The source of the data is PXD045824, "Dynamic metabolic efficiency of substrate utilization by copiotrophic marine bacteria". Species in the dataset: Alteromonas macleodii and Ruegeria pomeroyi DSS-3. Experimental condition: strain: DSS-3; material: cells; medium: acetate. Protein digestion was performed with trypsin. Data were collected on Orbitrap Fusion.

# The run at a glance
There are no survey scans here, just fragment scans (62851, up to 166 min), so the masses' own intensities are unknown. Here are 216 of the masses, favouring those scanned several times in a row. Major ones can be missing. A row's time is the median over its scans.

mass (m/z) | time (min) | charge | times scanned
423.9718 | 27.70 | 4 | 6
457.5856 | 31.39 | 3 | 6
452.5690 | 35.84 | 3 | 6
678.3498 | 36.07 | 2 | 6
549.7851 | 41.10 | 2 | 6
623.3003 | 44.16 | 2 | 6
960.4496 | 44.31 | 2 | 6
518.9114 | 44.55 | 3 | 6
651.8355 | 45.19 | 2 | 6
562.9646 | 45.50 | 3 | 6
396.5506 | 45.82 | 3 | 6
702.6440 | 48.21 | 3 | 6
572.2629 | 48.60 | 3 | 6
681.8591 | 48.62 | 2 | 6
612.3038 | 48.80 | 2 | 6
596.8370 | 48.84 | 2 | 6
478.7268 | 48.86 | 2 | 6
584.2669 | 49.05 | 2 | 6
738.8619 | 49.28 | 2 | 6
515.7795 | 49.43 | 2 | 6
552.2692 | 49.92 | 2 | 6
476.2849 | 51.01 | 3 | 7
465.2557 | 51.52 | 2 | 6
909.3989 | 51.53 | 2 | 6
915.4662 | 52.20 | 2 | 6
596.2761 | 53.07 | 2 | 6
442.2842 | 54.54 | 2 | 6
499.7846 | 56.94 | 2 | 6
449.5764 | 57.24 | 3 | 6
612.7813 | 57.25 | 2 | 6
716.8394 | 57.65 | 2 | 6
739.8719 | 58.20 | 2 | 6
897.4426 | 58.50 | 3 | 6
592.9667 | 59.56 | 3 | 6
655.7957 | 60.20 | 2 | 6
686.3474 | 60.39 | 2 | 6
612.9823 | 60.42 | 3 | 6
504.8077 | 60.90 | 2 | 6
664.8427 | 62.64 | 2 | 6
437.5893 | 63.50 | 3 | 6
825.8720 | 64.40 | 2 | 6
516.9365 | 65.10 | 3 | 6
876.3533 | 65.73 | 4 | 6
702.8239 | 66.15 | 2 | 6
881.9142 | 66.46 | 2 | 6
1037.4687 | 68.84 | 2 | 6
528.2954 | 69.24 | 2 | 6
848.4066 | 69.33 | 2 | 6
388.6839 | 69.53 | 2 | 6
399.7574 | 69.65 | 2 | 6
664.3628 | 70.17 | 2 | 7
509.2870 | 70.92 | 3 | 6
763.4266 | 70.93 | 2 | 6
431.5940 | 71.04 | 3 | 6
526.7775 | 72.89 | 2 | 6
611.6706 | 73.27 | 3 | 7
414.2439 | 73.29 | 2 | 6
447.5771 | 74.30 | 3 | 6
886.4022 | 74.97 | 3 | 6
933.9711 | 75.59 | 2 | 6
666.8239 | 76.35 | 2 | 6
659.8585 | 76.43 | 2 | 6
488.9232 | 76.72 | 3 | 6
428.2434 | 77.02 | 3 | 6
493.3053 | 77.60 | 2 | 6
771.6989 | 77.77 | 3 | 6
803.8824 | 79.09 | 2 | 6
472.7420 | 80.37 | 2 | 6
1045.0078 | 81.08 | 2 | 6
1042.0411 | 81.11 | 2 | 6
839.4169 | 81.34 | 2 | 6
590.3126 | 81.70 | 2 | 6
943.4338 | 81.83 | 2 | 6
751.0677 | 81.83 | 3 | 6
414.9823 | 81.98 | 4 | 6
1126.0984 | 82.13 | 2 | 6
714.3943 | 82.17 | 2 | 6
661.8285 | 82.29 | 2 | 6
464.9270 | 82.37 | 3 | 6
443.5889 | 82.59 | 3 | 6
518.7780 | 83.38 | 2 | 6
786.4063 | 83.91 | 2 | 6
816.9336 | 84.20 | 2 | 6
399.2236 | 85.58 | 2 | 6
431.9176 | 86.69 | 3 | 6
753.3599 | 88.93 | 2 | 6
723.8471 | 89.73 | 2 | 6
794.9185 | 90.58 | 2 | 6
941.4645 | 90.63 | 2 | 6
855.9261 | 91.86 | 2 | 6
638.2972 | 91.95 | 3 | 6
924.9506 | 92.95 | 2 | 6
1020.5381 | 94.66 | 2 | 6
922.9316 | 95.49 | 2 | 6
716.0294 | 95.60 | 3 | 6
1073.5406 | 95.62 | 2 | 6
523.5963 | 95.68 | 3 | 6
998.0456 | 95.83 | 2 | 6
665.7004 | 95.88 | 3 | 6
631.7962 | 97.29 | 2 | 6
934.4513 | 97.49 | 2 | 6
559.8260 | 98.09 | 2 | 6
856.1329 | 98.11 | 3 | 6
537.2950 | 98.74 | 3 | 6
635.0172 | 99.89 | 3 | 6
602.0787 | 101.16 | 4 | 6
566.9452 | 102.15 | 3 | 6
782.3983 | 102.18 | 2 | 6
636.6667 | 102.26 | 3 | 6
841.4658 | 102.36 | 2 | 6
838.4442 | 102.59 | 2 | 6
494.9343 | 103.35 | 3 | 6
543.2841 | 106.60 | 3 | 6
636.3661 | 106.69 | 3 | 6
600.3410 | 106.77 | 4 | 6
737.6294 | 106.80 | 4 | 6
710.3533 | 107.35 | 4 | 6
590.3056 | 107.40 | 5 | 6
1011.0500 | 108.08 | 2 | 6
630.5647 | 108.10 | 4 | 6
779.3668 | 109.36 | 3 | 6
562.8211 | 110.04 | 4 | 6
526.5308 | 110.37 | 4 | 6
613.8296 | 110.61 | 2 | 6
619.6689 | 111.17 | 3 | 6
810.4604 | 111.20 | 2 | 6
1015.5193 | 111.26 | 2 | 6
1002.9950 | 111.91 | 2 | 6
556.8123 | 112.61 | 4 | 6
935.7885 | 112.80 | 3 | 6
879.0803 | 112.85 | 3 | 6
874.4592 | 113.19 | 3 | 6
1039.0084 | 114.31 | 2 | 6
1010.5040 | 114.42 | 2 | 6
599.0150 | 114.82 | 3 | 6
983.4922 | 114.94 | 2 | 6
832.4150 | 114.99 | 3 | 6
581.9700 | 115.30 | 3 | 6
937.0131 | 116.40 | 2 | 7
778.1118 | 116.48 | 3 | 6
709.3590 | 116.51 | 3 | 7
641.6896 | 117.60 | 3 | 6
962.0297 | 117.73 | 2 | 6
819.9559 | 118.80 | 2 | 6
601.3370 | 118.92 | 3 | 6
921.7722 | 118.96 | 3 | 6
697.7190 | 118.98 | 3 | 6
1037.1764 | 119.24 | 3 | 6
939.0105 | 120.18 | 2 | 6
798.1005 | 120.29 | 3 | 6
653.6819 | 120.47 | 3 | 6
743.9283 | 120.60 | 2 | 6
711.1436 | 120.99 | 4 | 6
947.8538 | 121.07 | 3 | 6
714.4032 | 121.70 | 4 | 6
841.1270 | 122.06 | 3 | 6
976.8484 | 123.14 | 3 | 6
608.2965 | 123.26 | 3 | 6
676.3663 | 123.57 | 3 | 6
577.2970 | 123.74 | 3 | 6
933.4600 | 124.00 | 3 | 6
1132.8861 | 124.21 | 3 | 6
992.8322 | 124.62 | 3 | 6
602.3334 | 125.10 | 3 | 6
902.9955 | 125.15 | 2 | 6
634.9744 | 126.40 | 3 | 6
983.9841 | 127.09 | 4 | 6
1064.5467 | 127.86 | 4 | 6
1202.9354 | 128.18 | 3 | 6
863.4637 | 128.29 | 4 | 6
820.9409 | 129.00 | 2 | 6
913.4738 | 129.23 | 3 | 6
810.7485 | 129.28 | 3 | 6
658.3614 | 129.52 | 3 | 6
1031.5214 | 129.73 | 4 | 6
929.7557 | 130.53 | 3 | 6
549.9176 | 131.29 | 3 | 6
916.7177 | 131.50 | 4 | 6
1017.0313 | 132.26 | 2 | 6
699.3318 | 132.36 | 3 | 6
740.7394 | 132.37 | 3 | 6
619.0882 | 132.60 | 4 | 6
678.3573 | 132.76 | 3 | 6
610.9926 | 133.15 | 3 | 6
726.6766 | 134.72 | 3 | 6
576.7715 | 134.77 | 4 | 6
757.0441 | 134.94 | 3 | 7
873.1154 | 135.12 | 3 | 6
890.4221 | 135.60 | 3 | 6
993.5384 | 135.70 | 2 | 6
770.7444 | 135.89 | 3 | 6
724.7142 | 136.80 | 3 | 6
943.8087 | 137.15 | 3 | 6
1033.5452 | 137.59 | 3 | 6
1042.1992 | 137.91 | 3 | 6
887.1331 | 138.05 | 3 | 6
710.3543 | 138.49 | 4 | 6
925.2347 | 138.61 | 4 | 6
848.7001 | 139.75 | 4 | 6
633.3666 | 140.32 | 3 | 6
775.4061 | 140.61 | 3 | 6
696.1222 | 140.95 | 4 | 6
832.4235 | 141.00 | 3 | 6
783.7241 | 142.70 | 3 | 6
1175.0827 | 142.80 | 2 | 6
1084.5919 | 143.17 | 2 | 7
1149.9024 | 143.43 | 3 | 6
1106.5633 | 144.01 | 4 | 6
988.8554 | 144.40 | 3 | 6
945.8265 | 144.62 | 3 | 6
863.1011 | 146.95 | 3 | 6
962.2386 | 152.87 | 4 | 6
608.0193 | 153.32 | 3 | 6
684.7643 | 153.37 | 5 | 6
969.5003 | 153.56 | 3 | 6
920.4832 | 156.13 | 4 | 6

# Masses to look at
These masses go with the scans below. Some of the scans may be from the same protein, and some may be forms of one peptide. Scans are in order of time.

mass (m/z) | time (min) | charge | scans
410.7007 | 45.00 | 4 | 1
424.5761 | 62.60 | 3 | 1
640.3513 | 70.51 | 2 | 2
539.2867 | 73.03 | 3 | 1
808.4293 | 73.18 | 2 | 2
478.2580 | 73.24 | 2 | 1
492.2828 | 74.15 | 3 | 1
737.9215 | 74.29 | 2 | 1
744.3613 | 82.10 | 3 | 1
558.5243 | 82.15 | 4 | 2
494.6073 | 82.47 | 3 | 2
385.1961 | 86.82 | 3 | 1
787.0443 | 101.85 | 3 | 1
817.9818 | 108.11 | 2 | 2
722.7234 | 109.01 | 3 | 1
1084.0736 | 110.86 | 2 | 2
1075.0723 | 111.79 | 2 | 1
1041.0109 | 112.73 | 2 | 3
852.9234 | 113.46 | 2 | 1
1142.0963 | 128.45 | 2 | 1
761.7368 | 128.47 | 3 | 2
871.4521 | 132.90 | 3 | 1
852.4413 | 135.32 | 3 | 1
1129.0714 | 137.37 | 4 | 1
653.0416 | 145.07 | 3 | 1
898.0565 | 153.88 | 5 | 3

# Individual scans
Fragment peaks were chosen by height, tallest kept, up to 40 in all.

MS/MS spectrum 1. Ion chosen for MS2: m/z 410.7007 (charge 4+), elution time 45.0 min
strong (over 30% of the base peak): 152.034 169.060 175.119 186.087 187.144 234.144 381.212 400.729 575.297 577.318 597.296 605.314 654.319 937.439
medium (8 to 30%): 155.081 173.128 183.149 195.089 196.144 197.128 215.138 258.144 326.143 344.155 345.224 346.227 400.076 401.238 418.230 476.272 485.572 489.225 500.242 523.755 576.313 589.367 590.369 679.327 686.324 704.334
Assigned peaks:
- y2, 234.144
- y3, 381.212
- y5, 575.297
- y6, 704.334
- y12 2+, 679.327
- y13 3+, 485.572
- b2, 186.087
- y6-H2O, 686.324
- y6-NH3 2+, 344.155
- b2-NH3, 169.060
- int. IRDD, 500.242
- int. PIRDD, 597.296
- int. PIRDDG, 654.319
Assignment: GQPIRDDGPEGHFSK, probability 90%
From: Phospho-N-acetylmuramoyl-pentapeptide-transferase (mraY, Q5LU74)

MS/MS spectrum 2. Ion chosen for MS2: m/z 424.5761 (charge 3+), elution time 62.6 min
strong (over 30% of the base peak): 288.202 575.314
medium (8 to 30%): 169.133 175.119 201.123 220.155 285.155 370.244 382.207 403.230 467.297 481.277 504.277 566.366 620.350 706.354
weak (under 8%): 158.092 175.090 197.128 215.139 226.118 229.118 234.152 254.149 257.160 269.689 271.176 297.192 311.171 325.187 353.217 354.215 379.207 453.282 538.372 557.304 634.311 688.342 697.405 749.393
Assigned peaks:
- y1, 175.119
- y2, 288.202
- y3, 403.230
- y4, 504.277
- y5, 575.314
- y6, 706.354
- b4, 370.244
- b5, 467.297
- b5 2+, 234.152
- b6, 566.366
- b7, 697.405
- y1-NH3, 158.092
- y2-NH3, 271.176
- y5-H2O, 557.304
- y6-H2O, 688.342
- b4-NH3, 353.217
- a6, 538.372
- int. PV-CO, 169.133
- int. PV, 197.128
- int. DL-CO, 201.123
- int. GAP, 226.118
- int. DL, 229.118
- int. KGA, 257.160
- int. GAPV, 325.187
- int. KGAP, 354.215
Assignment: LKGAPVMATDLR, probability 99%
From: UDP-N-acetylglucosamine 1-carboxyvinyltransferase (murA, Q5LL90)

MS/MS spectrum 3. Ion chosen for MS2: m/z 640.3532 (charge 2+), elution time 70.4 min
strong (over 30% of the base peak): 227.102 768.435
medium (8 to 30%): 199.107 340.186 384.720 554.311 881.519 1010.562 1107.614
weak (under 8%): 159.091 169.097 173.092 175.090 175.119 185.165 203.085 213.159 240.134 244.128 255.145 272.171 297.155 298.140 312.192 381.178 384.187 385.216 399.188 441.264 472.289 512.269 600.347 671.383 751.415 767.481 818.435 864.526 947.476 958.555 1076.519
Assigned peaks:
- y1, 175.119
- y2, 272.171
- y4, 472.289
- y5, 600.347
- y6, 671.383
- y7, 768.435
- y7 2+, 384.720
- y8, 881.519
- y8 2+, 441.264
- y9, 1010.562
- y10, 1107.614
- y10 2+, 554.311
- b2, 173.092
- b4, 399.188
- b5, 512.269
- y2-NH3, 255.145
- y7-NH3, 751.415
- b4-H2O, 381.178
- int. AP, 169.097
- int. PE-CO, 199.107
- int. PE, 227.102
- int. PAQ, 297.155
- int. APE, 298.140
- int. PEL, 340.186
- int. PAQS, 384.187
Assignment: TAPELPAQSLPR, probability 99%
From: Maspardin (SPO3831, Q5LLU0)

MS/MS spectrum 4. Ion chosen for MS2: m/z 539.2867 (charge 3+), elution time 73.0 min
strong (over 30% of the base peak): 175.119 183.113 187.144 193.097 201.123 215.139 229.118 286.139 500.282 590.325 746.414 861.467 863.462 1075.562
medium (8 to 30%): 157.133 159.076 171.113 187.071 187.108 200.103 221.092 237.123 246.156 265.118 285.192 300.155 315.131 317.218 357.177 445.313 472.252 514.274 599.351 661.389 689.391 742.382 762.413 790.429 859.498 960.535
Assigned peaks:
- y3, 317.218
- y4, 445.313
- y6, 661.389
- y7, 790.429
- y8, 861.467
- y9, 960.535
- y10, 1075.562
- b2, 229.118
- b3, 300.155
- a2, 201.123
- int. AAG, 200.103
- int. GID, 286.139
- int. DAAG, 315.131
- int. AGID, 357.177
Assignment: LDAAGIDVAETDKGLK, probability 99%
From: UDP-N-acetylglucosamine 1-carboxyvinyltransferase (murA, Q5LL90)
Probably co-isolated: TLTYVPIDR (2+, m/z 539.30): y1 175.119, b2 215.139, y4 500.282, y5 599.351, y6 762.413, y7 863.462

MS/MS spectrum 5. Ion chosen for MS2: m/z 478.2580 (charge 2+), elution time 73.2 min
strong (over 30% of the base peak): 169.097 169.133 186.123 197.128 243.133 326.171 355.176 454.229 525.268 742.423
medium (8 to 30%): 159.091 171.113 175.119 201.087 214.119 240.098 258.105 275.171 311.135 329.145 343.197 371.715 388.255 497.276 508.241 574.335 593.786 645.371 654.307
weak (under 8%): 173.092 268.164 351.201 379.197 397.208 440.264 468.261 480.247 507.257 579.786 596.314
Assigned peaks:
- b2, 171.113
- b3, 268.164
- y2-H2O, 243.133
Assignment: AVPVEQAEL, probability 90%
From: dihydroneopterin aldolase (SPO1362, Q5LTQ1)

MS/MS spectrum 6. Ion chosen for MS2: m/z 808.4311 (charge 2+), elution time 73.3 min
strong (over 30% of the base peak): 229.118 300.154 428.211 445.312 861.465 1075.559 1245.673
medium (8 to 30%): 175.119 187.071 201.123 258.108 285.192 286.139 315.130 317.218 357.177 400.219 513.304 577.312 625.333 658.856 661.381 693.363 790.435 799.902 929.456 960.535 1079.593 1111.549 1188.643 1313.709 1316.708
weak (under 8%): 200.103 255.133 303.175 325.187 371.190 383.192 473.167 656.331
The same neutral mass as scan 4, in a different charge state and at about the same time. Recurring here: scan 4's b3, y3, y4, y6, y7, y8, y9 and y10.
Assigned peaks:
- y3, 317.218
- y4, 445.312
- y6, 661.381
- y7, 790.435
- y8, 861.465
- y9, 960.535
- y10, 1075.559
- y11, 1188.643
- y12, 1245.673
- y13, 1316.708
- y13 2+, 658.856
- b2, 229.118
- b3, 300.154
- b4, 371.190
- b5, 428.211
- b7, 656.331
- a2, 201.123
- a5, 400.219
- int. DA, 187.071
- int. AAG, 200.103
- int. DAA, 258.108
- int. GID, 286.139
- int. DAAG, 315.130
- int. AGID, 357.177
Assignment: LDAAGIDVAETDKGLK, probability 99%
From: UDP-N-acetylglucosamine 1-carboxyvinyltransferase (murA, Q5LL90)

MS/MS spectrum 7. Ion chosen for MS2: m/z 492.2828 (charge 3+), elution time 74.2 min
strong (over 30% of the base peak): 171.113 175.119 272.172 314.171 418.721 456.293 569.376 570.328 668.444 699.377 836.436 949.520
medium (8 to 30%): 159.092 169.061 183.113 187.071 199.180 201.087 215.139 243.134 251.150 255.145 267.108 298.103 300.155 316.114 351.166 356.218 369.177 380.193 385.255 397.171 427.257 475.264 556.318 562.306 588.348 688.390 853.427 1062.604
Assigned peaks:
- y1, 175.119
- y6, 699.377
- y7, 836.436
- y7 2+, 418.721
- y8, 949.520
- y8 2+, 475.264
- y9, 1062.604
- y10 2+, 588.348
- y12 2+, 688.390
- b2, 171.113
- b3, 300.155
- int. AEL, 314.171
- int. ELI, 356.218
- int. LHE, 380.193
- int. AELI, 427.257
Assignment: VAELILHEPQAVR, probability 99%
From: dihydroneopterin aldolase (SPO1362, Q5LTQ1)
Probably co-isolated: EGEVLALPR (2+, m/z 492.28): b2 187.071, y2 272.172, b3 316.114, y3 385.255, y4 456.293, y5 569.376, y6 668.444

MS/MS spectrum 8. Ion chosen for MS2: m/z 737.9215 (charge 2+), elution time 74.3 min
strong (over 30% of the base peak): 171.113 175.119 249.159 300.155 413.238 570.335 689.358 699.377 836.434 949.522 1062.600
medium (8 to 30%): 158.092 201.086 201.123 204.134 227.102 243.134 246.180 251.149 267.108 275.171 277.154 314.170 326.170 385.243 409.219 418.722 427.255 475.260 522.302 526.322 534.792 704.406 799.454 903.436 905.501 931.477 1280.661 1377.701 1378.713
Same neutral mass as scan 7, in a different charge state and at about the same time. Shared peaks include scan 7's b3, y1, y6, y7, y7 2+, y8, y8 2+ and y9.
Assigned peaks:
- y1, 175.119
- y5, 570.335
- y6, 699.377
- y7, 836.434
- y7 2+, 418.722
- y8, 949.522
- y8 2+, 475.260
- y9, 1062.600
- b2, 171.113
- b3, 300.155
- b4, 413.238
- b5, 526.322
- b8, 905.501
- y1-NH3, 158.092
- a4, 385.243
- int. AE, 201.086
- int. EP, 227.102
- int. EL, 243.134
- int. LH, 251.149
- int. HE, 267.108
- int. AEL, 314.170
- int. AELI, 427.255
Assignment: VAELILHEPQAVR, probability 99%
From: dihydroneopterin aldolase (SPO1362, Q5LTQ1)

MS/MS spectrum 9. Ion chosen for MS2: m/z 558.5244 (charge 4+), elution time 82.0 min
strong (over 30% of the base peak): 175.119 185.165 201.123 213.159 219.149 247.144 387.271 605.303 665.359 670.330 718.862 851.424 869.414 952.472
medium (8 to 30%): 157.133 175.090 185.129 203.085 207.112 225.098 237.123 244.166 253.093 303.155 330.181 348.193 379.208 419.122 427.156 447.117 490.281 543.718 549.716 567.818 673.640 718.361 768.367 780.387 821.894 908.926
Assigned peaks:
- y1, 175.119
- y3, 387.271
- y5, 665.359
- y6, 780.387
- y7, 851.424
- y8, 952.472
- y14 2+, 821.894
- y16 2+, 908.926
- y18 3+, 673.640
- b2, 213.159
- a2, 185.165
- int. SSHD, 427.156
Assignment: VLAMSSHDLTSHTADYDIVR, probability 90%
From: UDP-N-acetylglucosamine 1-carboxyvinyltransferase (murA, Q5LL90)

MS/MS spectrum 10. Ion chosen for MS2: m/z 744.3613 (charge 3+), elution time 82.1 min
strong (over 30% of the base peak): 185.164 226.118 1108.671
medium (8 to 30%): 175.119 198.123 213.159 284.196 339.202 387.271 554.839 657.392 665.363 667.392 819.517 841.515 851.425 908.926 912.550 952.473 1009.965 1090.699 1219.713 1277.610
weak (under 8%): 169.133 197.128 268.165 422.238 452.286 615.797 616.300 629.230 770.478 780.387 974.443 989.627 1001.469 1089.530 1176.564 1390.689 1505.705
The same neutral mass as scan 9, in a different charge state and at about the same time. Recurring here: that scan's b2, y1, y3, y5, y6, y7, y8 and y16 2+.
Assigned peaks:
- y1, 175.119
- y3, 387.271
- y5, 665.363
- y6, 780.387
- y7, 851.425
- y8, 952.473
- y9, 1089.530
- y10, 1176.564
- y11, 1277.610
- y12, 1390.689
- y16 2+, 908.926
- y17 2+, 974.443
- y18 2+, 1009.965
- b2, 213.159
- b3, 284.196
- a2, 185.164
Assignment: VLAMSSHDLTSHTADYDIVR, probability 99%
From: UDP-N-acetylglucosamine 1-carboxyvinyltransferase (murA, Q5LL90)

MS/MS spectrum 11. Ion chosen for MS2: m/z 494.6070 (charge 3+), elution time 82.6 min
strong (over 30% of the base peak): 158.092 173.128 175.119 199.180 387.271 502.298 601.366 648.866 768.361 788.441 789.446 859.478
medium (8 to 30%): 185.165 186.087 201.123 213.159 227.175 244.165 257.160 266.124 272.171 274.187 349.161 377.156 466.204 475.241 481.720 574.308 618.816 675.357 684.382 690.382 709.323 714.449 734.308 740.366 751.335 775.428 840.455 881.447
Assigned peaks:
- y1, 175.119
- y2, 274.187
- y3, 387.271
- y4, 502.298
- y5, 601.366
- y6, 714.449
- y11 2+, 648.866
- y12 2+, 684.382
- b2, 186.087
- b7, 768.361
- b8, 881.447
- y2-NH3, 257.160
- b7-NH3, 751.335
- a2, 158.092
- a7, 740.366
- int. IV-CO, 185.165
- int. IV, 213.159
Assignment: NAAREPEIVDLVR, probability 99%
From: UDP-N-acetylglucosamine 1-carboxyvinyltransferase (murA, Q5LL90)

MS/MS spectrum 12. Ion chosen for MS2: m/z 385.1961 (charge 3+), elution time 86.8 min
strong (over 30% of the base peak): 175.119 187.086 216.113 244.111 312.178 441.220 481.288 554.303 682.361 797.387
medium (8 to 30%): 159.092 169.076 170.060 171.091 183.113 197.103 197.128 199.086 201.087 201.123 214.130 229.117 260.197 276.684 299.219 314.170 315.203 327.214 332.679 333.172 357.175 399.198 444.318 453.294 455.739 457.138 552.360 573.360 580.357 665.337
Assigned peaks:
- y1, 175.119
- y2, 312.178
- y3, 441.220
- y4, 554.303
- y5, 682.361
- y6, 797.387
- y6 2+, 399.198
- y7 2+, 455.739
- b2, 244.111
- y5-NH3, 665.337
- y5-H2O 2+, 332.679
- y5-NH3 2+, 333.172
- a2, 216.113
- int. ID-CO, 201.123
- int. ID, 229.117
- int. IDQ, 357.175
- imm W, 159.092
Assignment: GWIDQLEHR, probability 99%
From: dihydroneopterin aldolase (SPO1362, Q5LTQ1)
Probably co-isolated: GRLPGVEALLK (3+, m/z 384.91): b2 214.130, y2 260.197, b3 327.214, y4 444.318, b5 481.288, y5 573.360, b6 580.357

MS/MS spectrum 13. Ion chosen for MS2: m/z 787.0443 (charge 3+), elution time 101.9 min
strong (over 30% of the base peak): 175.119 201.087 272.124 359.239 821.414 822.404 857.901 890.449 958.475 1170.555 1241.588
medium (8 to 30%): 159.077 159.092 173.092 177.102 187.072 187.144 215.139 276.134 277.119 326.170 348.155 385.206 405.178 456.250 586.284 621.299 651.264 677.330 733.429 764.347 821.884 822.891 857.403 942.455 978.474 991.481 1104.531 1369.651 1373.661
Assigned peaks:
- y1, 175.119
- y3, 359.239
- y7, 821.414
- y8, 958.475
- y10, 1170.555
- y11, 1241.588
- y11 2+, 621.299
- y12, 1369.651
- y14 2+, 821.884
- y15 2+, 857.403
- y17 2+, 942.455
- b3, 276.134
- b4, 405.178
- int. AS, 159.077
- int. EA-CO, 173.092
- int. EA, 201.087
- int. FE, 277.119
- int. FEA, 348.155
- imm W, 159.092
- y15 2+ isotope, 857.901
Assignment: AGFEAGLASWQAPDHPYSDLAR, probability 99%
From: Maspardin (SPO3831, Q5LLU0)

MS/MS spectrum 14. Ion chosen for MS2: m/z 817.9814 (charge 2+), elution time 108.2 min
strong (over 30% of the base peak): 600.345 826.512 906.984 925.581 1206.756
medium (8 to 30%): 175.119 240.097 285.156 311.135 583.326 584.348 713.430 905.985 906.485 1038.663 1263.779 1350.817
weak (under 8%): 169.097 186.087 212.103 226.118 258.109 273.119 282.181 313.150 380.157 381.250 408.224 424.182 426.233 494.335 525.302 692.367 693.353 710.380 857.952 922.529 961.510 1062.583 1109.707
Assigned peaks:
- y1, 175.119
- y6, 600.345
- y7, 713.430
- y8, 826.512
- y9, 925.581
- y10, 1038.663
- y11, 1109.707
- y12, 1206.756
- y13, 1263.779
- y14, 1350.817
- b3, 285.156
- b8, 710.380
- b10, 922.529
- b8-H2O, 692.367
- b8-NH3, 693.353
- int. PA, 169.097
- int. GQ, 186.087
- int. GPA, 226.118
- int. GQS, 273.119
- int. PAL, 282.181
- int. SGPA, 313.150
- int. PALV, 381.250
- int. PGTLG, 426.233
- int. PALVL, 494.335
Assignment: VGQSGPALVLIPGTLGR, probability 99%
From: Maspardin (SPO3831, Q5LLU0)

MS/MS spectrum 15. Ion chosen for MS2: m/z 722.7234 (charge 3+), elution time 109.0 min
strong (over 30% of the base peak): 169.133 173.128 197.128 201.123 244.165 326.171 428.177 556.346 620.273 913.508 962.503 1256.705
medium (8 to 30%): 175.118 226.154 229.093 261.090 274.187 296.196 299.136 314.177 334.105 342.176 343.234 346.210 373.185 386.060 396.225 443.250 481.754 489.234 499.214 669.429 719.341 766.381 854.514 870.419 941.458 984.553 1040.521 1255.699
Assigned peaks:
- y4, 346.210
- y6, 556.346
- y7, 669.429
- y9, 854.514
- b3, 334.105
- y2-NH3, 201.123
Assignment: MDSILVTGNGPLNGQIPIAGAK, probability 60%
From: UDP-N-acetylglucosamine 1-carboxyvinyltransferase (murA, Q5LL90), if the peptide is right

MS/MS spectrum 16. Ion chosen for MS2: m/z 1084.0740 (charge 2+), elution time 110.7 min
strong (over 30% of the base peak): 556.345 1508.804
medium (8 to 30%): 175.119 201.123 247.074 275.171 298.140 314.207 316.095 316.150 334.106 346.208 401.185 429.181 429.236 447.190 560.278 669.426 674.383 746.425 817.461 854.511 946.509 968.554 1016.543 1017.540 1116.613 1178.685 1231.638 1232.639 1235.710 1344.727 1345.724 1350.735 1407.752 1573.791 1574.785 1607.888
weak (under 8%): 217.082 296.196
Assigned peaks:
- y3, 275.171
- y4, 346.208
- y6, 556.345
- y7, 669.426
- y9, 854.511
- y10, 968.554
- y12, 1178.685
- y13, 1235.710
- y14, 1350.735
- y15, 1407.752
- y16, 1508.804
- b2, 247.074
- b3, 334.106
- b4, 447.190
- b5, 560.278
- y2-NH3, 201.123
- b3-H2O, 316.095
- b4-H2O, 429.181
- int. SIL-H2O, 296.196
- int. DSI-H2O, 298.140
- int. SIL, 314.207
- int. DSI, 316.150
- int. DSIL, 429.236
Assignment: MDSILVTGN(deam)GPLNGQIPIAGAK, probability 99%
From: UDP-N-acetylglucosamine 1-carboxyvinyltransferase (murA, Q5LL90)

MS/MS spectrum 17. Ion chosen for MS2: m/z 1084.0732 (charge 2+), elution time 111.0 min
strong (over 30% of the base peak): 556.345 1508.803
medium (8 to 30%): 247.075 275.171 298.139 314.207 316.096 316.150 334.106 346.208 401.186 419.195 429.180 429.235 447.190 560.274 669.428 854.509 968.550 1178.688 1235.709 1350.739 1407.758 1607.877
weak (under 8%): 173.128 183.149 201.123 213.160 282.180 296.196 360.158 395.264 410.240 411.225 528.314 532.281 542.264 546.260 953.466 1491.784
Same precursor as scan 16 and at about the same time. The peaks in common include scan 16's y7, y9, y10, y12, y13, y14, y15 and y16.
Assigned peaks:
- y3, 275.171
- y4, 346.208
- y6, 556.345
- y7, 669.428
- y9, 854.509
- y10, 968.550
- y12, 1178.688
- y13, 1235.709
- y14, 1350.739
- y15, 1407.758
- y16, 1508.803
- y17, 1607.877
- b2, 247.075
- b3, 334.106
- b4, 447.190
- b5, 560.274
- y2-NH3, 201.123
- y16-NH3, 1491.784
- b3-H2O, 316.096
- b4-H2O, 429.180
- b5-H2O, 542.264
- a4, 419.195
- a5, 532.281
- int. LV, 213.160
- int. PIA, 282.180
- int. SIL-H2O, 296.196
- int. DSI-H2O, 298.139
- int. SIL, 314.207
- int. DSI, 316.150
- int. IPIA, 395.264
- int. PIAGA, 410.240
- int. DSIL, 429.235
Assignment: MDSILVTGN(deam)GPLNGQIPIAGAK, probability 99%
From: UDP-N-acetylglucosamine 1-carboxyvinyltransferase (murA, Q5LL90)

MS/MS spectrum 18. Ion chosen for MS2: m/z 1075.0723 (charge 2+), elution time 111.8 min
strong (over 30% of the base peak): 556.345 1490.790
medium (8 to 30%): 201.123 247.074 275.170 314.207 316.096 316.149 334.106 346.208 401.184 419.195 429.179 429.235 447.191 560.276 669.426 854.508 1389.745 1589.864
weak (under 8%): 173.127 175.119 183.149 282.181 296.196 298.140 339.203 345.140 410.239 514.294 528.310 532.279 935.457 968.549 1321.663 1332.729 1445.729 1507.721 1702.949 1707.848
Compared with scan 17, this peptide measures about 18.00 Da lighter. Shared peaks include that scan's b4, b5, y3, y4, y6, y7, y9 and y10. Shifted by that mass: scan 17's y14 to 1332.729, y15 to 1389.745, y16 to 1490.790, y17 to 1589.864.
Assigned peaks:
- y3, 275.170
- y4, 346.208
- y6, 556.345
- y7, 669.426
- y9, 854.508
- y10, 968.549
- y14, 1332.729
- y15, 1389.745
- y16, 1490.790
- y17, 1589.864
- y18, 1702.949
- b2, 247.074
- b3, 334.106
- b4, 447.191
- b5, 560.276
- y2-NH3, 201.123
- b3-H2O, 316.096
- b4-H2O, 429.179
- a4, 419.195
- a5, 532.279
- int. PIA, 282.181
- int. SIL-H2O, 296.196
- int. DSI-H2O, 298.140
- int. SIL, 314.207
- int. DSI, 316.149
- int. QIP, 339.203
- int. PIAGA, 410.239
- int. DSIL, 429.235
Assignment: MDSILVTGN(-nh3)GPLNGQIPIAGAK, probability 70%
From: UDP-N-acetylglucosamine 1-carboxyvinyltransferase (murA, Q5LL90), if the peptide is right

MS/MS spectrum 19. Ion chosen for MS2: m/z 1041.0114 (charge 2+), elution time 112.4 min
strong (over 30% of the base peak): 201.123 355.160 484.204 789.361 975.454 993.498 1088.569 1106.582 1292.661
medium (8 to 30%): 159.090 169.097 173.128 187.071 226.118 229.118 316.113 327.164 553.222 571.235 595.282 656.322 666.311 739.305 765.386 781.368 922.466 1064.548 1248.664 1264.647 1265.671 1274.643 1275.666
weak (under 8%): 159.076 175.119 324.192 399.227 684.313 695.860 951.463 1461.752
Assigned peaks:
- y8, 789.361
- b2, 229.118
- b4, 399.227
- b9, 922.466
- b10, 993.498
- b11, 1106.582
- b12, 1292.661
- b3-H2O, 324.192
- b11-H2O, 1088.569
- b12-H2O, 1274.643
- a2, 201.123
- int. TG, 159.076
- int. PA, 169.097
- int. GE, 187.071
- int. PAG, 226.118
- int. GEE, 316.113
- int. PAGE, 355.160
- int. PAGEE, 484.204
- int. PAGEES, 571.235
- imm W, 159.090
Assignment: EVLGLTGDHAIWPAGEESLS, probability 90%
From: Maspardin (SPO3831, Q5LLU0)

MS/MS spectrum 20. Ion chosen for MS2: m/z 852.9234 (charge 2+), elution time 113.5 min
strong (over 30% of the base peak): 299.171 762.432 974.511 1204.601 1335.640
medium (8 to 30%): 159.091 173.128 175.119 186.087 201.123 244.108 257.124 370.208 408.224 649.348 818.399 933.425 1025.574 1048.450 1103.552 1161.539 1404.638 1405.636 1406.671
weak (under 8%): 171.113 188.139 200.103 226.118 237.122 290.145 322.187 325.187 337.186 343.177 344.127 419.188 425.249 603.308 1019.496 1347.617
Assigned peaks:
- y1, 175.119
- y2, 322.187
- y5, 649.348
- y6, 762.432
- y8, 974.511
- y9, 1103.552
- y10, 1204.601
- y11, 1335.640
- y12, 1406.671
- b2, 171.113
- b3, 299.171
- b4, 370.208
- int. GQ, 186.087
- int. QA, 200.103
- int. GQA, 257.124
Assignment: LGQAMTEPDLPMVFR, probability 99%
From: Phosphatidic acid phosphatase type 2/haloperoxidase domain-containing protein (SPO0746, Q5LVF6)
Probably co-isolated: SLVGWLDDSQAIEDR (2+, m/z 852.41): b2 201.123, y2 290.145, y3 419.188, y5 603.308, y7 818.399, y8 933.425, y9 1048.450, y10 1161.539, y11 1347.617, y12 1404.638

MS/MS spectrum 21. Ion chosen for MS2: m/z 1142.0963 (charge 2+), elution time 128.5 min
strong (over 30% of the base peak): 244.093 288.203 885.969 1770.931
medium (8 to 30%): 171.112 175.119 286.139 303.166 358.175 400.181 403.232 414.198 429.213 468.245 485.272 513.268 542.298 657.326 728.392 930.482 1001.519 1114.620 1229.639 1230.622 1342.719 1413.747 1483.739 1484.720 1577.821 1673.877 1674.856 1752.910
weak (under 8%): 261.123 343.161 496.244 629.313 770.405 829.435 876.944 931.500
Assigned peaks:
- y1, 175.119
- y2, 288.203
- y3, 403.232
- y6, 728.392
- y7, 829.435
- y8, 930.482
- y9, 1001.519
- y10, 1114.620
- y11, 1229.639
- y12, 1342.719
- y13, 1413.747
- y15, 1673.877
- y16, 1770.931
- y16 2+, 885.969
- b2, 171.112
- b3, 286.139
- b4, 414.198
- b5, 513.268
- y16-H2O, 1752.910
- b5-NH3, 496.244
- a5, 485.272
- int. DQ, 244.093
- int. PY, 261.123
- int. DQV, 343.161
- int. PPY, 358.175
- int. PPYA, 429.213
- int. PPYAL, 542.298
- int. PPYALD, 657.326
Assignment: GIDQVPPYALDLATTPIDDLR, probability 99%
From: Maspardin (SPO3831, Q5LLU0)

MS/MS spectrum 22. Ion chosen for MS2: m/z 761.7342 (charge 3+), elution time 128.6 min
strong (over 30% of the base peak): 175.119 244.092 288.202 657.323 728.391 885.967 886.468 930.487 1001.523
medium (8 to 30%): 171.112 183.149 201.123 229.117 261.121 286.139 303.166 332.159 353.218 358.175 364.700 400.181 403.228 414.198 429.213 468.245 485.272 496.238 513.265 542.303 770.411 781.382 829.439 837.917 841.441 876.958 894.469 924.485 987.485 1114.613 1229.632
The same neutral mass as scan 21, at another charge and at about the same time. Shared peaks include scan 21's y3, y6, y7, y8, y9, y10, y11 and y16 2+.
Assigned peaks:
- y1, 175.119
- y2, 288.202
- y3, 403.228
- y6, 728.391
- y6 2+, 364.700
- y7, 829.439
- y8, 930.487
- y9, 1001.523
- y10, 1114.613
- y11, 1229.632
- y16 2+, 885.967
- b2, 171.112
- b3, 286.139
- b4, 414.198
- b5, 513.265
- y16-H2O 2+, 876.958
- b5-NH3, 496.238
- a5, 485.272
- int. ID-CO, 201.123
- int. ID, 229.117
- int. DQ, 244.092
- int. PY, 261.121
- int. PYA, 332.159
- int. PPY, 358.175
- int. PPYA, 429.213
- int. PPYALD, 657.323
- y16 2+ isotope, 886.468
Assignment: GIDQVPPYALDLATTPIDDLR, probability 99%
From: Maspardin (SPO3831, Q5LLU0)

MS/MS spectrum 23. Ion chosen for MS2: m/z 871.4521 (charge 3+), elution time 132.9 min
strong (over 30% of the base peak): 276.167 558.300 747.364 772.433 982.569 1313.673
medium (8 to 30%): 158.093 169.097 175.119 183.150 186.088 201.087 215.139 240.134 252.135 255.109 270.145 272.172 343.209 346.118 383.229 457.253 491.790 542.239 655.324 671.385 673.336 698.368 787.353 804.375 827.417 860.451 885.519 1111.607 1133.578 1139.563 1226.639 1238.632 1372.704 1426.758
Assigned peaks:
- y1, 175.119
- y2, 272.172
- y3, 343.209
- y4, 457.253
- y5, 558.300
- y6, 671.385
- y7, 772.433
- y8, 885.519
- y9, 982.569
- y9 2+, 491.790
- y10, 1111.607
- y11, 1226.639
- y12, 1313.673
- y13, 1426.758
- b2, 186.088
- b3, 346.118
- b6, 673.336
- b7, 804.375
- b5-H2O, 542.239
- b6-H2O, 655.324
- b7-NH3, 787.353
- a2, 158.093
- int. PA, 169.097
- int. LT, 215.139
- int. PAT-H2O, 252.135
- int. PAT, 270.145
- int. PATL, 383.229
Assignment: NAC(cam)LTLMPATLLSDEPLTLTNAPR, probability 99%
From: UDP-N-acetylglucosamine 1-carboxyvinyltransferase (murA, Q5LL90)

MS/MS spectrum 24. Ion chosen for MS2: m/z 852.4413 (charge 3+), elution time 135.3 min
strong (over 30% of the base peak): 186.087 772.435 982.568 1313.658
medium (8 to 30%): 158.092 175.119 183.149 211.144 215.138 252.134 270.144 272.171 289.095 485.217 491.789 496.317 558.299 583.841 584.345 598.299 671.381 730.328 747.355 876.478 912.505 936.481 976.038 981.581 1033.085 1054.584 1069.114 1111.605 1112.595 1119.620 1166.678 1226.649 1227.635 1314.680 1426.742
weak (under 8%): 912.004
Against scan 23, the neutral mass is about 57.03 Da lighter. Recurring here: scan 23's y6, y7, y9, y9 2+, y10, y11, y12 and y13. Moved by the same mass: scan 23's b7 to 747.355.
Assigned peaks:
- y1, 175.119
- y2, 272.171
- y5, 558.299
- y6, 671.381
- y7, 772.435
- y9, 982.568
- y9 2+, 491.789
- y10, 1111.605
- y11, 1226.649
- y12, 1313.658
- y13, 1426.742
- b2, 186.087
- b3, 289.095
- b7, 747.355
- b5-H2O, 485.217
- b6-H2O, 598.299
- b7-NH3, 730.328
- a2, 158.092
- int. PL-CO, 183.149
- int. PL, 211.144
- int. LT, 215.138
- int. PAT-H2O, 252.134
- int. PAT, 270.144
Assignment: NACLTLMPATLLSDEPLTLTNAPR, probability 99%
From: UDP-N-acetylglucosamine 1-carboxyvinyltransferase (murA, Q5LL90)

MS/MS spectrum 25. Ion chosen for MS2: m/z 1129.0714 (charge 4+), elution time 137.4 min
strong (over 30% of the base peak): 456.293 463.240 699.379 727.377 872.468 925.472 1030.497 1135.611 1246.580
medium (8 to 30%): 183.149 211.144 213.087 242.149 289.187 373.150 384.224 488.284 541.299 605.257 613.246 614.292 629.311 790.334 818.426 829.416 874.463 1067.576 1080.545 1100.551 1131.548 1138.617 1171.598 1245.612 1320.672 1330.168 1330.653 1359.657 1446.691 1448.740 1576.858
Assigned peaks: none
Assignment: unassigned

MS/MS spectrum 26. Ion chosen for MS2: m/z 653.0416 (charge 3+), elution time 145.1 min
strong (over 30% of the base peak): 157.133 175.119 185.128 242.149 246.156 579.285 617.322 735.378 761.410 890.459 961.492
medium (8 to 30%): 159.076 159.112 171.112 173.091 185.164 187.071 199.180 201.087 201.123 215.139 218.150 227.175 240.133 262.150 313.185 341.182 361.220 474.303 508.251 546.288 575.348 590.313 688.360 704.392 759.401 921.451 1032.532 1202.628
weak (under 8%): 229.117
Assigned peaks:
- y1, 175.119
- y2, 262.150
- y3, 361.220
- y4, 474.303
- y5, 575.348
- y6, 704.392
- y7, 761.410
- y8, 890.459
- y9, 961.492
- y10, 1032.532
- y12, 1202.628
- b2, 159.076
- y10-NH3 2+, 508.251
- b3-H2O, 240.133
- int. LA-CO, 157.133
- int. GL, 171.112
- int. AE-CO, 173.091
- int. LA, 185.128
- int. EG, 187.071
- int. LI-CO, 199.180
- int. AE, 201.087
- int. SL, 201.123
- int. TL, 215.139
- int. LI, 227.175
- int. LAG, 242.149
- int. AGLA, 313.185
Assignment: ASVSLILAGLAAEGETLVSR, probability 90%
From: UDP-N-acetylglucosamine 1-carboxyvinyltransferase (murA, Q5LL90)

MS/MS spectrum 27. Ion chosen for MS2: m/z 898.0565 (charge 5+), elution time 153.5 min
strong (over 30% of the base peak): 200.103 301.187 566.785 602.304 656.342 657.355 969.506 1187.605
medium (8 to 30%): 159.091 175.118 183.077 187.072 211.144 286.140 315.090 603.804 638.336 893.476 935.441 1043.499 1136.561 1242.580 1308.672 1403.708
Assigned peaks: none
Assignment: unknown

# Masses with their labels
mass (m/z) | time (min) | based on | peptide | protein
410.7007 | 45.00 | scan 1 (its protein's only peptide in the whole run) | GQPIRDDGPEGHFSK | mraY (rests on one peptide)
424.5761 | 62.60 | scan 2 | LKGAPVMATDLR | murA
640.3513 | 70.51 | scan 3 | TAPELPAQSLPR | Maspardin (Q5LLU0)
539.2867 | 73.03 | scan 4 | LDAAGIDVAETDKGLK | murA
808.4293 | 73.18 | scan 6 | LDAAGIDVAETDKGLK | murA
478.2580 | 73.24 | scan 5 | AVPVEQAEL | dihydroneopterin aldolase (Q5LTQ1)
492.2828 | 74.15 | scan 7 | VAELILHEPQAVR | dihydroneopterin aldolase (Q5LTQ1)
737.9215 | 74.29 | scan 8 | VAELILHEPQAVR | dihydroneopterin aldolase (Q5LTQ1)
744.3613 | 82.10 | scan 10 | VLAMSSHDLTSHTADYDIVR | murA
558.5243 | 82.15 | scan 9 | VLAMSSHDLTSHTADYDIVR | murA
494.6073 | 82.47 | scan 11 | NAAREPEIVDLVR | murA
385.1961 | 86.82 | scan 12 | GWIDQLEHR | dihydroneopterin aldolase (Q5LTQ1)
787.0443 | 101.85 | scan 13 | AGFEAGLASWQAPDHPYSDLAR | Maspardin (Q5LLU0)
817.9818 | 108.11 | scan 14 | VGQSGPALVLIPGTLGR | Maspardin (Q5LLU0)
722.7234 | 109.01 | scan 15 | MDSILVTGNGPLNGQIPIAGAK (uncertain) | murA, if the peptide is right
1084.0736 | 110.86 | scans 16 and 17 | MDSILVTGN(deam)GPLNGQIPIAGAK | murA
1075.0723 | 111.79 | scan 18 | MDSILVTGN(-nh3)GPLNGQIPIAGAK (uncertain) | murA, if the peptide is right
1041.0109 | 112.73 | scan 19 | EVLGLTGDHAIWPAGEESLS | Maspardin (Q5LLU0)
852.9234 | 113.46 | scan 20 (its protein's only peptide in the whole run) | LGQAMTEPDLPMVFR | Phosphatidic acid phosphatase type 2/haloperoxidase domain-containing protein (Q5LVF6) (rests on one peptide)
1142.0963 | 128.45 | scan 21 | GIDQVPPYALDLATTPIDDLR | Maspardin (Q5LLU0)
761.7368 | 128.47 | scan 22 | GIDQVPPYALDLATTPIDDLR | Maspardin (Q5LLU0)
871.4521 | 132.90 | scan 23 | NAC(cam)LTLMPATLLSDEPLTLTNAPR | murA
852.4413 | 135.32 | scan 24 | NACLTLMPATLLSDEPLTLTNAPR | murA
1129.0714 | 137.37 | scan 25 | unknown | -
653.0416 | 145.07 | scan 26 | ASVSLILAGLAAEGETLVSR | murA
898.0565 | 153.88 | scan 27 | unknown | -

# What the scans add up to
- Scans 2, 4, 6, 9, 10, 11, 16, 17, 23, 24 and 26: 7 peptides of UDP-N-acetylglucosamine 1-carboxyvinyltransferase (murA, Q5LL90). These scans cover residues 1-46, 72-91, 187-199, 269-284 and 363-394 of its 421 residues. Scans 15 and 18 may belong here too.
- Scans 3, 13, 14, 19, 21 and 22: 5 peptides of Maspardin (SPO3831, Q5LLU0). These scans cover residues 34-50, 134-176, 200-211 and 266-285 of its 285 residues.
- Scans 5, 7, 8 and 12: 3 peptides of dihydroneopterin aldolase (SPO1362, Q5LTQ1). These scans cover residues 103-115, 170-178 and 298-306 of its 306 residues.